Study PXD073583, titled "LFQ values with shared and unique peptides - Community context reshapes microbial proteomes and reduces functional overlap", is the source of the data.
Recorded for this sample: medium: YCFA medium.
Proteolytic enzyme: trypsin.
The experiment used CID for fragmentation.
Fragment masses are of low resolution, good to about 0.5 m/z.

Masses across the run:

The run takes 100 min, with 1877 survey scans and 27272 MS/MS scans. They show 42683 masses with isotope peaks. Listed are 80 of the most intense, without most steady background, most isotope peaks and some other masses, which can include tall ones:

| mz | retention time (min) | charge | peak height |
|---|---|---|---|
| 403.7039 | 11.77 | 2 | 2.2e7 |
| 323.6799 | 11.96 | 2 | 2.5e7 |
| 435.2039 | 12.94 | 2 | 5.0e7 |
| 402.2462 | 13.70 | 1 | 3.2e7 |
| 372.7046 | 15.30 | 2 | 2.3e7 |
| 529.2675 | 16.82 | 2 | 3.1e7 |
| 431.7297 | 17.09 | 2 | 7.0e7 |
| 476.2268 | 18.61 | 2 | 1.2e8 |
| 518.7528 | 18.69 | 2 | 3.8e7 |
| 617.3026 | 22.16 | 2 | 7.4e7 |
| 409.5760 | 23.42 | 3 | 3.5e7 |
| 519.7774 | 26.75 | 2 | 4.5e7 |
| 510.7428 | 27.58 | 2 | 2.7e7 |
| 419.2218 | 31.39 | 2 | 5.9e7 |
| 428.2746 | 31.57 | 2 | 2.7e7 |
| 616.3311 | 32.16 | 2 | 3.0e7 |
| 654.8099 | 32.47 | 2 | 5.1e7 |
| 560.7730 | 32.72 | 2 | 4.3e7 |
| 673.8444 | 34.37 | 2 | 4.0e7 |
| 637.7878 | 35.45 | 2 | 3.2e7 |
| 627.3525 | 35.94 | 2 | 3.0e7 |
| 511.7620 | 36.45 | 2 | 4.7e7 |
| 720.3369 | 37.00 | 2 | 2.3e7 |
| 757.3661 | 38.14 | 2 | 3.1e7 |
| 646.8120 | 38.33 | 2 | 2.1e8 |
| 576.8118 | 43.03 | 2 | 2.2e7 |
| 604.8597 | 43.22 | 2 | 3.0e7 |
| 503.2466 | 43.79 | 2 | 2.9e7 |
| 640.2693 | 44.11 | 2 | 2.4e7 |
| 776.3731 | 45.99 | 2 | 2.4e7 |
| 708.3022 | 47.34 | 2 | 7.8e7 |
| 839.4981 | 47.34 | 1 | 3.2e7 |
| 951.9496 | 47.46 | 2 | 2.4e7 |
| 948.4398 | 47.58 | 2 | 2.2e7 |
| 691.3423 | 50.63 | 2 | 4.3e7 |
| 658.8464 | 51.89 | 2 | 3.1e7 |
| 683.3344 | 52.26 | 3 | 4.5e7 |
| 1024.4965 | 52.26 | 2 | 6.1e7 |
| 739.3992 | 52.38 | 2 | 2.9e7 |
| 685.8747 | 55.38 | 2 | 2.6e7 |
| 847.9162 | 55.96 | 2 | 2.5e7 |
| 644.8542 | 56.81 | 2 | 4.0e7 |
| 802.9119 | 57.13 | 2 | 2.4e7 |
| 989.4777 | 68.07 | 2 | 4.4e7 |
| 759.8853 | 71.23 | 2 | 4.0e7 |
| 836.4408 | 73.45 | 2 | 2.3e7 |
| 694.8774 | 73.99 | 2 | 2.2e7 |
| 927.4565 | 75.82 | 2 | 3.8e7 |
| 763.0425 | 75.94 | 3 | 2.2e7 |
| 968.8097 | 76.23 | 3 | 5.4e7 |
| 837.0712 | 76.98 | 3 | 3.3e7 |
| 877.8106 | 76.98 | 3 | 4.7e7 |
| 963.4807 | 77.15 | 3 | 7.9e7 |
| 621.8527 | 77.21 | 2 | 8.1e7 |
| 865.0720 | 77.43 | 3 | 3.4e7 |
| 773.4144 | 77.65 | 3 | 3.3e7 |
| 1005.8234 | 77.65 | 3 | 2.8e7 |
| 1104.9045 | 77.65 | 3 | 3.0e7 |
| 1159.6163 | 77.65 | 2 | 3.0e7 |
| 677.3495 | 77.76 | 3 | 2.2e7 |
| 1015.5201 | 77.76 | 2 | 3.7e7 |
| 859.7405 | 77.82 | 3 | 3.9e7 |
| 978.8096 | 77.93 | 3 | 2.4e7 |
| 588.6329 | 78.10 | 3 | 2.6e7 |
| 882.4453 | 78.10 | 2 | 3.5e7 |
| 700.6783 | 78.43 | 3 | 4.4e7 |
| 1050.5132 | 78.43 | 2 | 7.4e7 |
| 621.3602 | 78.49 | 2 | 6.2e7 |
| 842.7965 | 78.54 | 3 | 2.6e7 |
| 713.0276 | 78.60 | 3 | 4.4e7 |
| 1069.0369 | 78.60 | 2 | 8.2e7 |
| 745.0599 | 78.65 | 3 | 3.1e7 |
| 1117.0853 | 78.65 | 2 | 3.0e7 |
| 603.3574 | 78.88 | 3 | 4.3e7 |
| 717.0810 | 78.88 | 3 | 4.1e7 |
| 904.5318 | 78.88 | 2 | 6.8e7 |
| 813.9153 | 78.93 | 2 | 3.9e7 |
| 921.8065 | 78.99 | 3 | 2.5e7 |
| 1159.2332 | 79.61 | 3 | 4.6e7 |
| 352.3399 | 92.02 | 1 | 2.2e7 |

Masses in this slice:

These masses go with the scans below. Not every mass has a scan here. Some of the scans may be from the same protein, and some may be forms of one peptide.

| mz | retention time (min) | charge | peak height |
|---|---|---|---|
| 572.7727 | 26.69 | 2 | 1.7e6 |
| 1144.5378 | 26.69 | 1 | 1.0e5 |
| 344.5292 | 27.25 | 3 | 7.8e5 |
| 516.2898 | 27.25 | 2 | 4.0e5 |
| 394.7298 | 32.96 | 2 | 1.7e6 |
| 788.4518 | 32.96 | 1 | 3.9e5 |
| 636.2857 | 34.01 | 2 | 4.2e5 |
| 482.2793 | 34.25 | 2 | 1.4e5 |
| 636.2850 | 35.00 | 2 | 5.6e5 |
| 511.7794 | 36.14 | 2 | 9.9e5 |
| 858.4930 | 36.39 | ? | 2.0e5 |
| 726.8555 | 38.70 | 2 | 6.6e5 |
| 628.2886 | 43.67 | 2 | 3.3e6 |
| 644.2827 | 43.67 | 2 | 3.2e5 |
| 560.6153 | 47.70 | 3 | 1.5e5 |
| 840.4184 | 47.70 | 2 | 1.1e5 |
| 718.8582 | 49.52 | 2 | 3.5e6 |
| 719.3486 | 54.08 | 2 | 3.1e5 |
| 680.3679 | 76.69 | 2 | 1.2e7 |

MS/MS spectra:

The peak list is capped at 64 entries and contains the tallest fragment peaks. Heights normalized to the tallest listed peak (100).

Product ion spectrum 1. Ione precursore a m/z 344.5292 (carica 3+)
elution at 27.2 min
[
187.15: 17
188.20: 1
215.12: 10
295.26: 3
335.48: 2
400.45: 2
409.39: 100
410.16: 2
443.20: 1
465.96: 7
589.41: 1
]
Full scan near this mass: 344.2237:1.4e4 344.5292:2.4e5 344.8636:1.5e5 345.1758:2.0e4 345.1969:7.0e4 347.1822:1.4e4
Possible sequences:
* TLLDAAGKDK	very likely
Annotated peaks:
m/z 589.41: y6
m/z 295.26: y6(2+)
m/z 409.39: y8(2+)
m/z 465.96: y9(2+)
m/z 215.12: b2
m/z 443.20: b4
m/z 400.45: y8-H2O(2+)
m/z 187.15: a2

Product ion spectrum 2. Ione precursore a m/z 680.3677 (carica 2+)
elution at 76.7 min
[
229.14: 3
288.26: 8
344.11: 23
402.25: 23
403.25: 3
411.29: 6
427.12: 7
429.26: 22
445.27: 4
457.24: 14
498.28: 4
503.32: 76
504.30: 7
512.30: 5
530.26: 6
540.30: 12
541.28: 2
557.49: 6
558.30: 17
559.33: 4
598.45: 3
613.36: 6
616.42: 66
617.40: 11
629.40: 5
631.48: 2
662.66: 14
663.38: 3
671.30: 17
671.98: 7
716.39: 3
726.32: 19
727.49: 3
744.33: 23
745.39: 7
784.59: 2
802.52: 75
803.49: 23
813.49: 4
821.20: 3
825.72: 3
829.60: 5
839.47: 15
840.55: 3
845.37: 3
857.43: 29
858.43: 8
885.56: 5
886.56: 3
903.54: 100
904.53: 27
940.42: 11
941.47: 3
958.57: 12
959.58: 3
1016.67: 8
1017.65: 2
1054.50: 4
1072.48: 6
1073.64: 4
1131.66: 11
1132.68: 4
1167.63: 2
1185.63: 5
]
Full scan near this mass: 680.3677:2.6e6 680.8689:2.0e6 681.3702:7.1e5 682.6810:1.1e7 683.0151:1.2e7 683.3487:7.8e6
Possible sequences:
* LDDITWLTNLR	near certain
Annotated peaks:
m/z 288.26: y2
m/z 402.25: y3
m/z 503.32: y4
m/z 616.42: y5
m/z 802.52: y6
m/z 903.54: y7
m/z 1016.67: y8
m/z 1131.66: y9
m/z 229.14: b2
m/z 344.11: b3
m/z 457.24: b4
m/z 558.30: b5
m/z 744.33: b6
m/z 857.43: b7
m/z 958.57: b8
m/z 1072.48: b9
m/z 1185.63: b10
m/z 598.45: y5-H2O
m/z 885.56: y7-H2O
m/z 540.30: b5-H2O
m/z 726.32: b6-H2O
m/z 839.47: b7-H2O
m/z 940.42: b8-H2O
m/z 1054.50: b9-H2O
m/z 1167.63: b10-H2O
m/z 429.26: a4
m/z 530.26: a5
m/z 716.39: a6
m/z 671.30: p-H2O(2+)
m/z 403.25: y3+i
m/z 504.30: y4+i
m/z 541.28: b5-H2O+i
m/z 559.33: b5+i
m/z 617.40: y5+i
m/z 727.49: b6-H2O+i
m/z 745.39: b6+i
m/z 803.49: y6+i
m/z 840.55: b7-H2O+i
m/z 858.43: b7+i
m/z 904.53: y7+i
m/z 941.47: b8-H2O+i
m/z 959.58: b8+i
m/z 1017.65: y8+i
m/z 1073.64: b9+i
m/z 1132.68: y9+i

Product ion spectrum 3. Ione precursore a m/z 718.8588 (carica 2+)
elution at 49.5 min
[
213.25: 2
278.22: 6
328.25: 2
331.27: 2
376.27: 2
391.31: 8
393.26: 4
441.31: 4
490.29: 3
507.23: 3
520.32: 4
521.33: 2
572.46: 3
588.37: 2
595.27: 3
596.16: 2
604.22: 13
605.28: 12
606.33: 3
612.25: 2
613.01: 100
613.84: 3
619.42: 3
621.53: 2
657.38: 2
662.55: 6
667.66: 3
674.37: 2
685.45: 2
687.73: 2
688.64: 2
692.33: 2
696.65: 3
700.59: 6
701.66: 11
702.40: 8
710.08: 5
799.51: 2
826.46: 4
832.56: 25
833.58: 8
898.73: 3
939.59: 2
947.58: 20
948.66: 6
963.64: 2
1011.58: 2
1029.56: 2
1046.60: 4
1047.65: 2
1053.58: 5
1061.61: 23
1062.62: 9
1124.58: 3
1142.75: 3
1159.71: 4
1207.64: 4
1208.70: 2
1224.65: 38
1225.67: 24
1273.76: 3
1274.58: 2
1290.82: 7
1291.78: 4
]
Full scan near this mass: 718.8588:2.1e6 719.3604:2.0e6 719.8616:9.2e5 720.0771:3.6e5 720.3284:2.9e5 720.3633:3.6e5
Possible sequences:
* LVYNDNPTELMK	near certain
Annotated peaks:
m/z 278.22: y2
m/z 391.31: y3
m/z 520.32: y4
m/z 832.56: y7
m/z 947.58: y8
m/z 1061.61: y9
m/z 1224.65: y10
m/z 613.01: y10(2+)
m/z 662.55: y11(2+)
m/z 213.25: b2
m/z 376.27: b3
m/z 490.29: b4
m/z 1046.60: b9
m/z 1159.71: b10
m/z 1290.82: b11
m/z 700.59: y6-H2O
m/z 1207.64: y10-NH3
m/z 588.37: b5-NH3
m/z 702.40: b6-NH3
m/z 1029.56: b9-NH3
m/z 1142.75: b10-NH3
m/z 1273.76: b11-NH3
m/z 710.08: p-H2O(2+)
m/z 521.33: y4+i
m/z 833.58: y7+i
m/z 948.66: y8+i
m/z 1047.65: b9+i
m/z 1062.62: y9+i
m/z 1208.70: y10-NH3+i
m/z 1225.67: y10+i
m/z 1274.58: b11-NH3+i
m/z 1291.78: b11+i

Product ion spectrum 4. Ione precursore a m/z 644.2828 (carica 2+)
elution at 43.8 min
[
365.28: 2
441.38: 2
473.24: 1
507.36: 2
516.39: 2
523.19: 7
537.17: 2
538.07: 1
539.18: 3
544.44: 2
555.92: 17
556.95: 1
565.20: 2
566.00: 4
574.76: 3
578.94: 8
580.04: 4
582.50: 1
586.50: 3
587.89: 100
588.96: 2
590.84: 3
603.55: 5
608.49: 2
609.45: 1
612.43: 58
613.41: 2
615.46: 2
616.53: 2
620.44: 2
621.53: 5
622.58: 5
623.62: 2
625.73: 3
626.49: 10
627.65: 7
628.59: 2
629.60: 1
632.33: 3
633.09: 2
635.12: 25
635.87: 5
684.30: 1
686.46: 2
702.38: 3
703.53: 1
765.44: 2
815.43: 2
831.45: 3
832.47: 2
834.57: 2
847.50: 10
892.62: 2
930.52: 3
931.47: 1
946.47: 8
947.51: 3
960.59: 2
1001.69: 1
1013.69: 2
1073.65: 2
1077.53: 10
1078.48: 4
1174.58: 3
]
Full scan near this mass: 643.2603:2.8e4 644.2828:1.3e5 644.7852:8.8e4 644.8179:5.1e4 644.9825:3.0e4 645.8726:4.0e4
Possible sequences:
* IPM[+15.9949]DEYSAAM[+15.9949]K	near certain
Annotated peaks:
m/z 523.19: y5
m/z 815.43: y7
m/z 930.52: y8
m/z 1077.53: y9
m/z 539.18: y9(2+)
m/z 1174.58: y10
m/z 587.89: y10(2+)
m/z 635.12: p-H2O(2+)
m/z 931.47: y8+i
m/z 1078.48: y9+i

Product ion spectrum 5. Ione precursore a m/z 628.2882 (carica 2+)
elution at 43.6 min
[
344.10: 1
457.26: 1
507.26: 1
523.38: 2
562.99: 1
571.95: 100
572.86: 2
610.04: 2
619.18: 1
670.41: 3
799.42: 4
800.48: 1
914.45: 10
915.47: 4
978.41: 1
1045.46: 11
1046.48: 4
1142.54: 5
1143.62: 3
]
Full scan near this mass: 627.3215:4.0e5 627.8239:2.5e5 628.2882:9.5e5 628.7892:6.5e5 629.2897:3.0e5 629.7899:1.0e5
Compared with scan 4, the neutral mass is about 31.99 Da lighter. Moved by the same mass, divided by the ion's charge: scan 4's y9 to 1045.46, y9(2+) to 523.38, y10 to 1142.54, y10(2+) to 571.95.
Possible sequences:
* IPMDEYSAAMK	near certain
Annotated peaks:
m/z 507.26: y5
m/z 670.41: y6
m/z 799.42: y7
m/z 914.45: y8
m/z 1045.46: y9
m/z 523.38: y9(2+)
m/z 1142.54: y10
m/z 571.95: y10(2+)
m/z 457.26: b4
m/z 978.41: b9
m/z 800.48: y7+i
m/z 915.47: y8+i
m/z 1046.48: y9+i
m/z 1143.62: y10+i

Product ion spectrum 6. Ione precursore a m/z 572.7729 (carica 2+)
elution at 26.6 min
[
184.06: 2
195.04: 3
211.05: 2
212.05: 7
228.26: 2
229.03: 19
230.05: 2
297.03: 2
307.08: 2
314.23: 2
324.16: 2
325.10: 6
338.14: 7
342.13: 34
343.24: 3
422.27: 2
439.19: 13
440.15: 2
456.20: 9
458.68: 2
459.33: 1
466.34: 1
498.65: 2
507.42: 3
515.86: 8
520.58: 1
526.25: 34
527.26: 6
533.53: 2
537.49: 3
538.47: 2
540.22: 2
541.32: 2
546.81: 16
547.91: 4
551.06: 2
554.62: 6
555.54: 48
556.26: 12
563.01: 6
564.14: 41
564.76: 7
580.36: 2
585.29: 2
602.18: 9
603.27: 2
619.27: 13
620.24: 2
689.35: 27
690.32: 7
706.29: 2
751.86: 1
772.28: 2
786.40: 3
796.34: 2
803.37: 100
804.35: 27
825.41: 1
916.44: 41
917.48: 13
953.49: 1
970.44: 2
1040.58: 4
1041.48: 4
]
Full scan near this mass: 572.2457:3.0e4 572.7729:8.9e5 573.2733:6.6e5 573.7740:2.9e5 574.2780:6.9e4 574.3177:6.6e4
Possible sequences:
* NNINYSTYR	near certain
Annotated peaks:
m/z 338.14: y2
m/z 439.19: y3
m/z 526.25: y4
m/z 689.35: y5
m/z 803.37: y6
m/z 916.44: y7
m/z 458.68: y7(2+)
m/z 515.86: y8(2+)
m/z 229.03: b2
m/z 342.13: b3
m/z 456.20: b4
m/z 619.27: b5
m/z 706.29: b6
m/z 970.44: b8
m/z 422.27: y3-NH3
m/z 786.40: y6-NH3
m/z 212.05: b2-NH3
m/z 324.16: b3-H2O
m/z 325.10: b3-NH3
m/z 602.18: b5-NH3
m/z 314.23: a3
m/z 564.14: p-H2O(2+)
m/z 440.15: y3+i
m/z 527.26: y4+i
m/z 603.27: b5-NH3+i
m/z 620.24: b5+i
m/z 690.32: y5+i
m/z 804.35: y6+i
m/z 917.48: y7+i

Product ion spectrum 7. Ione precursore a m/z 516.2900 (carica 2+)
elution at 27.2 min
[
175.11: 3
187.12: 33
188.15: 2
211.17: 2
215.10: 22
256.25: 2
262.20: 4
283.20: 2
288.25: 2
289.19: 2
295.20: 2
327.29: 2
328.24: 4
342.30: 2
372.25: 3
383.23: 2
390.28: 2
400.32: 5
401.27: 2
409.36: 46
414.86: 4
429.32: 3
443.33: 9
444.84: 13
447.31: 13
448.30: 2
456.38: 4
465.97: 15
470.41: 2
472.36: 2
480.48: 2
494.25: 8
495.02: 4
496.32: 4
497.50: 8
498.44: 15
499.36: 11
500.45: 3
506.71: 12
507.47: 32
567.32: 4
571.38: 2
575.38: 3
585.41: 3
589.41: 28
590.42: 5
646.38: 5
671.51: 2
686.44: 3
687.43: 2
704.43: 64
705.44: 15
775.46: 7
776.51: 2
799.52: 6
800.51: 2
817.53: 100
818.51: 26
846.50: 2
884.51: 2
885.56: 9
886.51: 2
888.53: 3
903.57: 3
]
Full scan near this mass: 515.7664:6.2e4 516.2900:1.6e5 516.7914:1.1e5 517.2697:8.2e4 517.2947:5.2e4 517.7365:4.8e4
The same neutral mass as scan 1, at another charge and at about the same time. Recurring here: that scan's b2, b4, y6, y8(2+) and y9(2+).
Possible sequences:
* TLLDAAGKDK	near certain
Annotated peaks:
m/z 262.20: y2
m/z 390.28: y3
m/z 447.31: y4
m/z 589.41: y6
m/z 704.43: y7
m/z 817.53: y8
m/z 409.36: y8(2+)
m/z 465.97: y9(2+)
m/z 215.10: b2
m/z 328.24: b3
m/z 443.33: b4
m/z 585.41: b6
m/z 885.56: b9
m/z 372.25: y3-H2O
m/z 429.32: y4-H2O
m/z 571.38: y6-H2O
m/z 686.44: y7-H2O
m/z 799.52: y8-H2O
m/z 496.32: b5-H2O
m/z 567.32: b6-H2O
m/z 187.12: a2
m/z 507.47: p-H2O(2+)
m/z 448.30: y4+i
m/z 590.42: y6+i
m/z 705.44: y7+i
m/z 818.51: y8+i
m/z 886.51: b9+i

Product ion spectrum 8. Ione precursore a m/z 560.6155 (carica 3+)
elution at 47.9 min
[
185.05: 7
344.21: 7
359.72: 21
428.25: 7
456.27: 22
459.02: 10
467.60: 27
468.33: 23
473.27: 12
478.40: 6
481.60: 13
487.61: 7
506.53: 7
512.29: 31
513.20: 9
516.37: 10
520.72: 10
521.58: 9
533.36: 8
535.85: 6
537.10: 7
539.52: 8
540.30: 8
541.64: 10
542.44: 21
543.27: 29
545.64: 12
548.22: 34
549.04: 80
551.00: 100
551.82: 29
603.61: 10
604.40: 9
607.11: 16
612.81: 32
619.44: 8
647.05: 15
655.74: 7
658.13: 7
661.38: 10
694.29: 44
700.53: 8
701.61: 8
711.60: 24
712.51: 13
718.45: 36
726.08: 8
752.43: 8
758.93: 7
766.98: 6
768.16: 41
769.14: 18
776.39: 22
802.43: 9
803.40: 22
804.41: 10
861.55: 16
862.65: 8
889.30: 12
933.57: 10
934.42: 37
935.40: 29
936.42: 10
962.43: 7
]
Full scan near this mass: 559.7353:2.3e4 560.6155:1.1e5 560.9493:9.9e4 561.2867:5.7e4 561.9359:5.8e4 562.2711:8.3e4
Compared with scan 3, this peptide measures about 243.12 Da heavier. The peaks in common include that scan's y10(2+). Shifted by that mass: that scan's b2 to 456.27 (b4 here), b3 to 619.44 (b5 here).
Possible sequences:
* DKLVYNDNPTELMK	very likely
Annotated peaks:
m/z 718.45: y6
m/z 359.72: y6(2+)
m/z 612.81: y10(2+)
m/z 456.27: b4
m/z 619.44: b5
m/z 962.43: b8
m/z 481.60: b8(2+)
m/z 428.25: a4

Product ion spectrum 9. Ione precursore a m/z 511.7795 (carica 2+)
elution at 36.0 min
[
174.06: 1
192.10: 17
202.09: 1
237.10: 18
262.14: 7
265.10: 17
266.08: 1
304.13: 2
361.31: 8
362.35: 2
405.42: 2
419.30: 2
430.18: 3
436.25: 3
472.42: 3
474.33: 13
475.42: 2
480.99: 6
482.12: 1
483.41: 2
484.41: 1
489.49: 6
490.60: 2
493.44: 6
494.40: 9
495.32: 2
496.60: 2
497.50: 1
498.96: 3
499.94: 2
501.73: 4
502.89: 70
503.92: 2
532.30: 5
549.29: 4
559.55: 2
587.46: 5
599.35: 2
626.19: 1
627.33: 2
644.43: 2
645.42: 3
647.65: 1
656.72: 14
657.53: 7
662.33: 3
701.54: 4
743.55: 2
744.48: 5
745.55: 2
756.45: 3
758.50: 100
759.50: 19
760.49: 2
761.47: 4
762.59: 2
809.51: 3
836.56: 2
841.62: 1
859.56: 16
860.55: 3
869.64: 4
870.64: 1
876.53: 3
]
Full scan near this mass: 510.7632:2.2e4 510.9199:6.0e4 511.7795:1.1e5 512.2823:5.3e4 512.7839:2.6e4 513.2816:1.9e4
Possible sequences:
* YTGNILVDK	near certain
Annotated peaks:
m/z 262.14: y2
m/z 361.31: y3
m/z 474.33: y4
m/z 587.46: y5
m/z 701.54: y6
m/z 758.50: y7
m/z 859.56: y8
m/z 265.10: b2
m/z 436.25: b4
m/z 549.29: b5
m/z 662.33: b6
m/z 761.47: b7
m/z 876.53: b8
m/z 532.30: b5-NH3
m/z 645.42: b6-NH3
m/z 743.55: b7-H2O
m/z 744.48: b7-NH3
m/z 237.10: a2
m/z 502.89: p-H2O(2+)
m/z 362.35: y3+i
m/z 475.42: y4+i
m/z 745.55: b7-NH3+i
m/z 759.50: y7+i
m/z 762.59: b7+i
m/z 860.55: y8+i

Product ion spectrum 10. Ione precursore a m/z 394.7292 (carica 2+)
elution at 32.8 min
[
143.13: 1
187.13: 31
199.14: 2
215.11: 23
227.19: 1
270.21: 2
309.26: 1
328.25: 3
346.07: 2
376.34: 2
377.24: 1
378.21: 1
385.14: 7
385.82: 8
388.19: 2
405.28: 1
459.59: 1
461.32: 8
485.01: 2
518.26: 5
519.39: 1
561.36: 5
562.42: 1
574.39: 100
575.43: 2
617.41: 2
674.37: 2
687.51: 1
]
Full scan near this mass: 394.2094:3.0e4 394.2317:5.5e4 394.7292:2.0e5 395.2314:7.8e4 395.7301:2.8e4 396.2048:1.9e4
Against scan 7, this peptide measures about 243.12 Da lighter. Recurring here: that scan's b2 and b3. Moved by the same mass: scan 7's y7 to 461.32 (y5 here), y8 to 574.39 (y6 here).
Possible sequences:
* TLLDAAGK	near certain
Annotated peaks:
m/z 461.32: y5
m/z 574.39: y6
m/z 215.11: b2
m/z 328.25: b3
m/z 187.13: a2
m/z 385.82: p-H2O(2+)
m/z 575.43: y6+i

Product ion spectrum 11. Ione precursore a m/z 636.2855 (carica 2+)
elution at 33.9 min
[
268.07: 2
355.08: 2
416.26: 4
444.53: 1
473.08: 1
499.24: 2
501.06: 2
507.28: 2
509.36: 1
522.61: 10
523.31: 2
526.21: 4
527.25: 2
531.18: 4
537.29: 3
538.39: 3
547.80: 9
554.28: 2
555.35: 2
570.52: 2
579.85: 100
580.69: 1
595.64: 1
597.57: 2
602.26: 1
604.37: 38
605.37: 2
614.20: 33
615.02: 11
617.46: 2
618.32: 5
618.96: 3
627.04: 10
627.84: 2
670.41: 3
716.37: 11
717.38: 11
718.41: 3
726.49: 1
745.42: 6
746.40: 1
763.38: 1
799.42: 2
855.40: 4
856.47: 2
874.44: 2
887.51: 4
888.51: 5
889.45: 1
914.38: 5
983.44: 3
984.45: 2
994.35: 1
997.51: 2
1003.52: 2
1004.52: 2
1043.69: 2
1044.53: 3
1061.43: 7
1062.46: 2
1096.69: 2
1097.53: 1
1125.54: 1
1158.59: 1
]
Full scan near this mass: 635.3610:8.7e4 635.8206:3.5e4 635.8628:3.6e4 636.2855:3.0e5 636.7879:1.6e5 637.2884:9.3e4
Against scan 4, this peptide measures about 15.99 Da lighter. Moved by the same mass, divided by the ion's charge: that scan's y7 to 799.42, y8 to 914.38, y9 to 1061.43, y9(2+) to 531.18, y10(2+) to 579.85.
Possible sequences:
* IPM[+15.9949]DEYSAAMK	near certain
Annotated peaks:
m/z 670.41: y6
m/z 799.42: y7
m/z 914.38: y8
m/z 1061.43: y9
m/z 531.18: y9(2+)
m/z 579.85: y10(2+)
m/z 1044.53: y9-NH3
m/z 522.61: y9-H2O(2+) or y9-NH3(2+)
m/z 627.04: p-H2O(2+)
m/z 1062.46: y9+i

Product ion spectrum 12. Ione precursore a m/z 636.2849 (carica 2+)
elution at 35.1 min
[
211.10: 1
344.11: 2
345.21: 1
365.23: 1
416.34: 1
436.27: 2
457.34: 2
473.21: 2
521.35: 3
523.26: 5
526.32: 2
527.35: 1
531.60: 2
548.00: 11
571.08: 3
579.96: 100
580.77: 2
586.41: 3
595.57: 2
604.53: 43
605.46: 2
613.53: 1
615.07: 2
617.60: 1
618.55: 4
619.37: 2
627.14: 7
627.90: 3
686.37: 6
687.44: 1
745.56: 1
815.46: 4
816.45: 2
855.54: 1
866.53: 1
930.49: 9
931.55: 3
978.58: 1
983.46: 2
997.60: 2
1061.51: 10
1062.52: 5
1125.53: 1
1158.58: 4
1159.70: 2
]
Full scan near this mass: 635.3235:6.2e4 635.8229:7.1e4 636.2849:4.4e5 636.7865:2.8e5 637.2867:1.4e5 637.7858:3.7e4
Against scan 4, the neutral mass is about 16.00 Da lighter. Recurring here: scan 4's y5, y7 and y8. Shifted by that mass, divided by the ion's charge: that scan's y9 to 1061.51, y10 to 1158.58, y10(2+) to 579.96.
Possible sequences:
* IPMDEYSAAM[+15.9949]K	near certain
Annotated peaks:
m/z 365.23: y3
m/z 436.27: y4
m/z 523.26: y5
m/z 686.37: y6
m/z 815.46: y7
m/z 930.49: y8
m/z 1061.51: y9
m/z 1158.58: y10
m/z 579.96: y10(2+)
m/z 586.41: b5
m/z 1125.53: b10
m/z 687.44: y6+i
m/z 816.45: y7+i
m/z 931.55: y8+i
m/z 1062.52: y9+i
m/z 1159.70: y10+i

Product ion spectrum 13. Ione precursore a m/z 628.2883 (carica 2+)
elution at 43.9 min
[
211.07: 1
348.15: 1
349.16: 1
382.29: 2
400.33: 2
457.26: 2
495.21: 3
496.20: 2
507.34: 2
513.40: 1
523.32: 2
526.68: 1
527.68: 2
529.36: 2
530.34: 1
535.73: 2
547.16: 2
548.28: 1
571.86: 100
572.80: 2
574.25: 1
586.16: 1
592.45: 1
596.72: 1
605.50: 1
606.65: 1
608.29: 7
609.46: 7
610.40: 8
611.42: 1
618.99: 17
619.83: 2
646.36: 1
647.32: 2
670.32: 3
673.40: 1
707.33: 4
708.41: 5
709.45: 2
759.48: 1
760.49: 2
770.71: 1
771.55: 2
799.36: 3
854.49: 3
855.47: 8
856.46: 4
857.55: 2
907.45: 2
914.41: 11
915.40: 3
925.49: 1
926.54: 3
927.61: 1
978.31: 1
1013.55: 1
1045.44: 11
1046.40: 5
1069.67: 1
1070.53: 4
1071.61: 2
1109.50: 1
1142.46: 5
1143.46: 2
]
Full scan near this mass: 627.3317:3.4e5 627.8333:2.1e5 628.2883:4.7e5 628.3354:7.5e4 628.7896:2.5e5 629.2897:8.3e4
Same precursor as scan 5 and at about the same time. Recurring here: scan 5's y6, y7, y8, y9, y9(2+), y10 and y10(2+).
Possible sequences:
* IPMDEYSAAMK	near certain
Annotated peaks:
m/z 670.32: y6
m/z 799.36: y7
m/z 914.41: y8
m/z 1045.44: y9
m/z 523.32: y9(2+)
m/z 1142.46: y10
m/z 571.86: y10(2+)
m/z 618.99: p-H2O(2+)
m/z 915.40: y8+i
m/z 1046.40: y9+i
m/z 1143.46: y10+i

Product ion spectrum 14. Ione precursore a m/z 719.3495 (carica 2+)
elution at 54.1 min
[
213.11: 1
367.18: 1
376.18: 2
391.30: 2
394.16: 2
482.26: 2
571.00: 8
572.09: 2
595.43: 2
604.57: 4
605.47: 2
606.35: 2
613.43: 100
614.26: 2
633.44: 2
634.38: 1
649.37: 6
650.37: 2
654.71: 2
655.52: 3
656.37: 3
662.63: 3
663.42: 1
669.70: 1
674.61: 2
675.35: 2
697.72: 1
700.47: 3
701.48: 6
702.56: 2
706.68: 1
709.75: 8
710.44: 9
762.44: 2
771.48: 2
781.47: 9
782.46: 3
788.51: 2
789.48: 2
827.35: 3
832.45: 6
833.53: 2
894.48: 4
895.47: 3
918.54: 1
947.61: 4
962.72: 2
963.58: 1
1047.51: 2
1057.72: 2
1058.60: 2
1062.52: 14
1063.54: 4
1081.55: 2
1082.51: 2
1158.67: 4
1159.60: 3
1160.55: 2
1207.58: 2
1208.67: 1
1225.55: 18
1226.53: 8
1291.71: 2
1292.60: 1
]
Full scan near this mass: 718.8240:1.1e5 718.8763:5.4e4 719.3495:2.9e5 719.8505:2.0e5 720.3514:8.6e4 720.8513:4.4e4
Compared with scan 3, the neutral mass is about 0.98 Da heavier. Recurring here: scan 3's b3, y7, y8 and y10(2+).
Possible sequences:
* LVYN[+0.9840]DNPTELMK	very likely
Annotated peaks:
m/z 832.45: y7
m/z 947.61: y8
m/z 1062.52: y9
m/z 1225.55: y10
m/z 613.43: y10(2+)
m/z 376.18: b3
m/z 606.35: b5
m/z 1047.51: b9
m/z 700.47: y6-H2O
m/z 701.48: y6-NH3
m/z 710.44: p-H2O(2+)
m/z 702.56: y6-NH3+i
m/z 833.53: y7+i
m/z 1063.54: y9+i
m/z 1226.53: y10+i

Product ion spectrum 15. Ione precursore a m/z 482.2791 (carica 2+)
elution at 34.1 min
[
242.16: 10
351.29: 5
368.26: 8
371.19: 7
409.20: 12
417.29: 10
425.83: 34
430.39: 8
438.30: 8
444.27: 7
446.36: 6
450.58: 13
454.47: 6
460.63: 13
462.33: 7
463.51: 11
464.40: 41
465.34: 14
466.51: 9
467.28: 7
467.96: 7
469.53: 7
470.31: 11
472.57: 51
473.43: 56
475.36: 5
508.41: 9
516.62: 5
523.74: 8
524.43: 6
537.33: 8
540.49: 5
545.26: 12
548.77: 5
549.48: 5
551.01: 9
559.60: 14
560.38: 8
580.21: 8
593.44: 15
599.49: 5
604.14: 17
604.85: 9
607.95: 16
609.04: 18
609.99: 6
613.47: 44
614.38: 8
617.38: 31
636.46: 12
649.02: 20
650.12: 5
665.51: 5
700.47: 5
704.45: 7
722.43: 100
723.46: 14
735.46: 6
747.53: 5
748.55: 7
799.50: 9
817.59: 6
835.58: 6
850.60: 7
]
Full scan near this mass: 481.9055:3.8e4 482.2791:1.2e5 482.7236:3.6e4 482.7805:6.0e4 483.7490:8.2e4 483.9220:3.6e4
Possible sequences:
* LKEELFGK	near certain
Annotated peaks:
m/z 351.29: y3
m/z 464.40: y4
m/z 593.44: y5
m/z 722.43: y6
m/z 850.60: y7
m/z 425.83: y7(2+)
m/z 242.16: b2
m/z 613.47: b5
m/z 817.59: b7
m/z 446.36: y4-H2O
m/z 704.45: y6-H2O
m/z 799.50: b7-H2O
m/z 473.43: p-H2O(2+)
m/z 465.34: y4+i
m/z 614.38: b5+i
m/z 723.46: y6+i

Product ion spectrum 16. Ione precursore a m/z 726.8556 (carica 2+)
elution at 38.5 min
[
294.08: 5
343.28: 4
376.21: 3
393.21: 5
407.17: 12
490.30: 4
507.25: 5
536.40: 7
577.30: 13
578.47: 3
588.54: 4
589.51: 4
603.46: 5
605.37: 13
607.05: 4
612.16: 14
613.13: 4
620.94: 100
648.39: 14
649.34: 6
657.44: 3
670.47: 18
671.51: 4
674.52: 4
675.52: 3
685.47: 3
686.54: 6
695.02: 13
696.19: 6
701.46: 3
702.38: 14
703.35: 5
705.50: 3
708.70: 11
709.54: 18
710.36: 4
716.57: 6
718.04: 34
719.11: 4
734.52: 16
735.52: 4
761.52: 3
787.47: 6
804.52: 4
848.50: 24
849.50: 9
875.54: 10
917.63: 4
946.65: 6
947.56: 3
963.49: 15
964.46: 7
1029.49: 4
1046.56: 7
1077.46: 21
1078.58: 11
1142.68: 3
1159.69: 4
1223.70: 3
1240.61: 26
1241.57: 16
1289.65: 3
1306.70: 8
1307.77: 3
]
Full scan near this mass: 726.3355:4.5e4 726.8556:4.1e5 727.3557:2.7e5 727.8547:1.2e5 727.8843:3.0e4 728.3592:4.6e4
Relative to scan 3, the neutral mass is about 15.99 Da heavier. Recurring here: that scan's b3, b4, b9 and b10. Moved by the same mass: that scan's b11 to 1306.70, y2 to 294.08, y3 to 407.17, y4 to 536.40, y7 to 848.50.
Possible sequences:
* LVYNDNPTELM[+15.9949]K	near certain
Annotated peaks:
m/z 294.08: y2
m/z 407.17: y3
m/z 536.40: y4
m/z 734.52: y6
m/z 848.50: y7
m/z 963.49: y8
m/z 1077.46: y9
m/z 1240.61: y10
m/z 620.94: y10(2+)
m/z 670.47: y11(2+)
m/z 376.21: b3
m/z 490.30: b4
m/z 605.37: b5
m/z 917.63: b8
m/z 1046.56: b9
m/z 1159.69: b10
m/z 1306.70: b11
m/z 701.46: b6-H2O
m/z 702.38: b6-NH3
m/z 1029.49: b9-NH3
m/z 1142.68: b10-NH3
m/z 1289.65: b11-NH3
m/z 577.30: a5
m/z 718.04: p-H2O(2+)
m/z 703.35: b6-NH3+i
m/z 735.52: y6+i
m/z 849.50: y7+i
m/z 964.46: y8+i
m/z 1078.58: y9+i
m/z 1241.57: y10+i
m/z 1307.77: b11+i

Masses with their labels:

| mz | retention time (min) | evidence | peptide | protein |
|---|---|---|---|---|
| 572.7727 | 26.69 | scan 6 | NNINYSTYR | Xaa-Pro aminopeptidase (A0A1M6EIM7) |
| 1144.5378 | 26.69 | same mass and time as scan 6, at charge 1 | NNINYSTYR | Xaa-Pro aminopeptidase (A0A1M6EIM7) |
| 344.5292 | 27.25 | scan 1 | TLLDAAGKDK | Xaa-Pro aminopeptidase (A0A1M6EIM7) |
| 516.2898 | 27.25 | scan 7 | TLLDAAGKDK | Xaa-Pro aminopeptidase (A0A1M6EIM7) |
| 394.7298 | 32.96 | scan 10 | TLLDAAGK | Xaa-Pro aminopeptidase (A0A1M6EIM7) |
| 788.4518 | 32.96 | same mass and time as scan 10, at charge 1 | TLLDAAGK | Xaa-Pro aminopeptidase (A0A1M6EIM7) |
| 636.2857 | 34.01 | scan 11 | IPM[+15.9949]DEYSAAMK | Xaa-Pro aminopeptidase (A0A1M6EIM7) |
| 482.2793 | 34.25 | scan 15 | LKEELFGK | Xaa-Pro aminopeptidase (A0A1M6EIM7) |
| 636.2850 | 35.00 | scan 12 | IPMDEYSAAM[+15.9949]K | Xaa-Pro aminopeptidase (A0A1M6EIM7) |
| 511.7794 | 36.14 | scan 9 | YTGNILVDK | Xaa-Pro aminopeptidase (A0A1M6EIM7) |
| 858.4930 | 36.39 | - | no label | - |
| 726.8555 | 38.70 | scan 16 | LVYNDNPTELM[+15.9949]K | Xaa-Pro aminopeptidase (A0A1M6EIM7) |
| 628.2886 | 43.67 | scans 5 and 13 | IPMDEYSAAMK | Xaa-Pro aminopeptidase (A0A1M6EIM7) |
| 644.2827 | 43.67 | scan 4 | IPM[+15.9949]DEYSAAM[+15.9949]K | Xaa-Pro aminopeptidase (A0A1M6EIM7) |
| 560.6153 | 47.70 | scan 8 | DKLVYNDNPTELMK | Xaa-Pro aminopeptidase (A0A1M6EIM7) |
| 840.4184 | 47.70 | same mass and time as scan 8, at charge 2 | DKLVYNDNPTELMK | Xaa-Pro aminopeptidase (A0A1M6EIM7) |
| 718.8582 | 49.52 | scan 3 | LVYNDNPTELMK | Xaa-Pro aminopeptidase (A0A1M6EIM7) |
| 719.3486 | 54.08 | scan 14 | LVYN[+0.9840]DNPTELMK | Xaa-Pro aminopeptidase (A0A1M6EIM7) |
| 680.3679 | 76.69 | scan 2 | LDDITWLTNLR | Xaa-Pro aminopeptidase (A0A1M6EIM7) |

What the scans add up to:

- Scans 1, 2, 3, 4, 5, 6, 7, 8, 9, 10, 11, 12, 13, 14, 15 and 16: 9 peptides of Xaa-Pro aminopeptidase (SAMN02745229_03737, A0A1M6EIM7, Butyrivibrio fibrisolvens). These scans cover residues 177-184, 210-220, 280-319 and 355-365 of its 618 residues.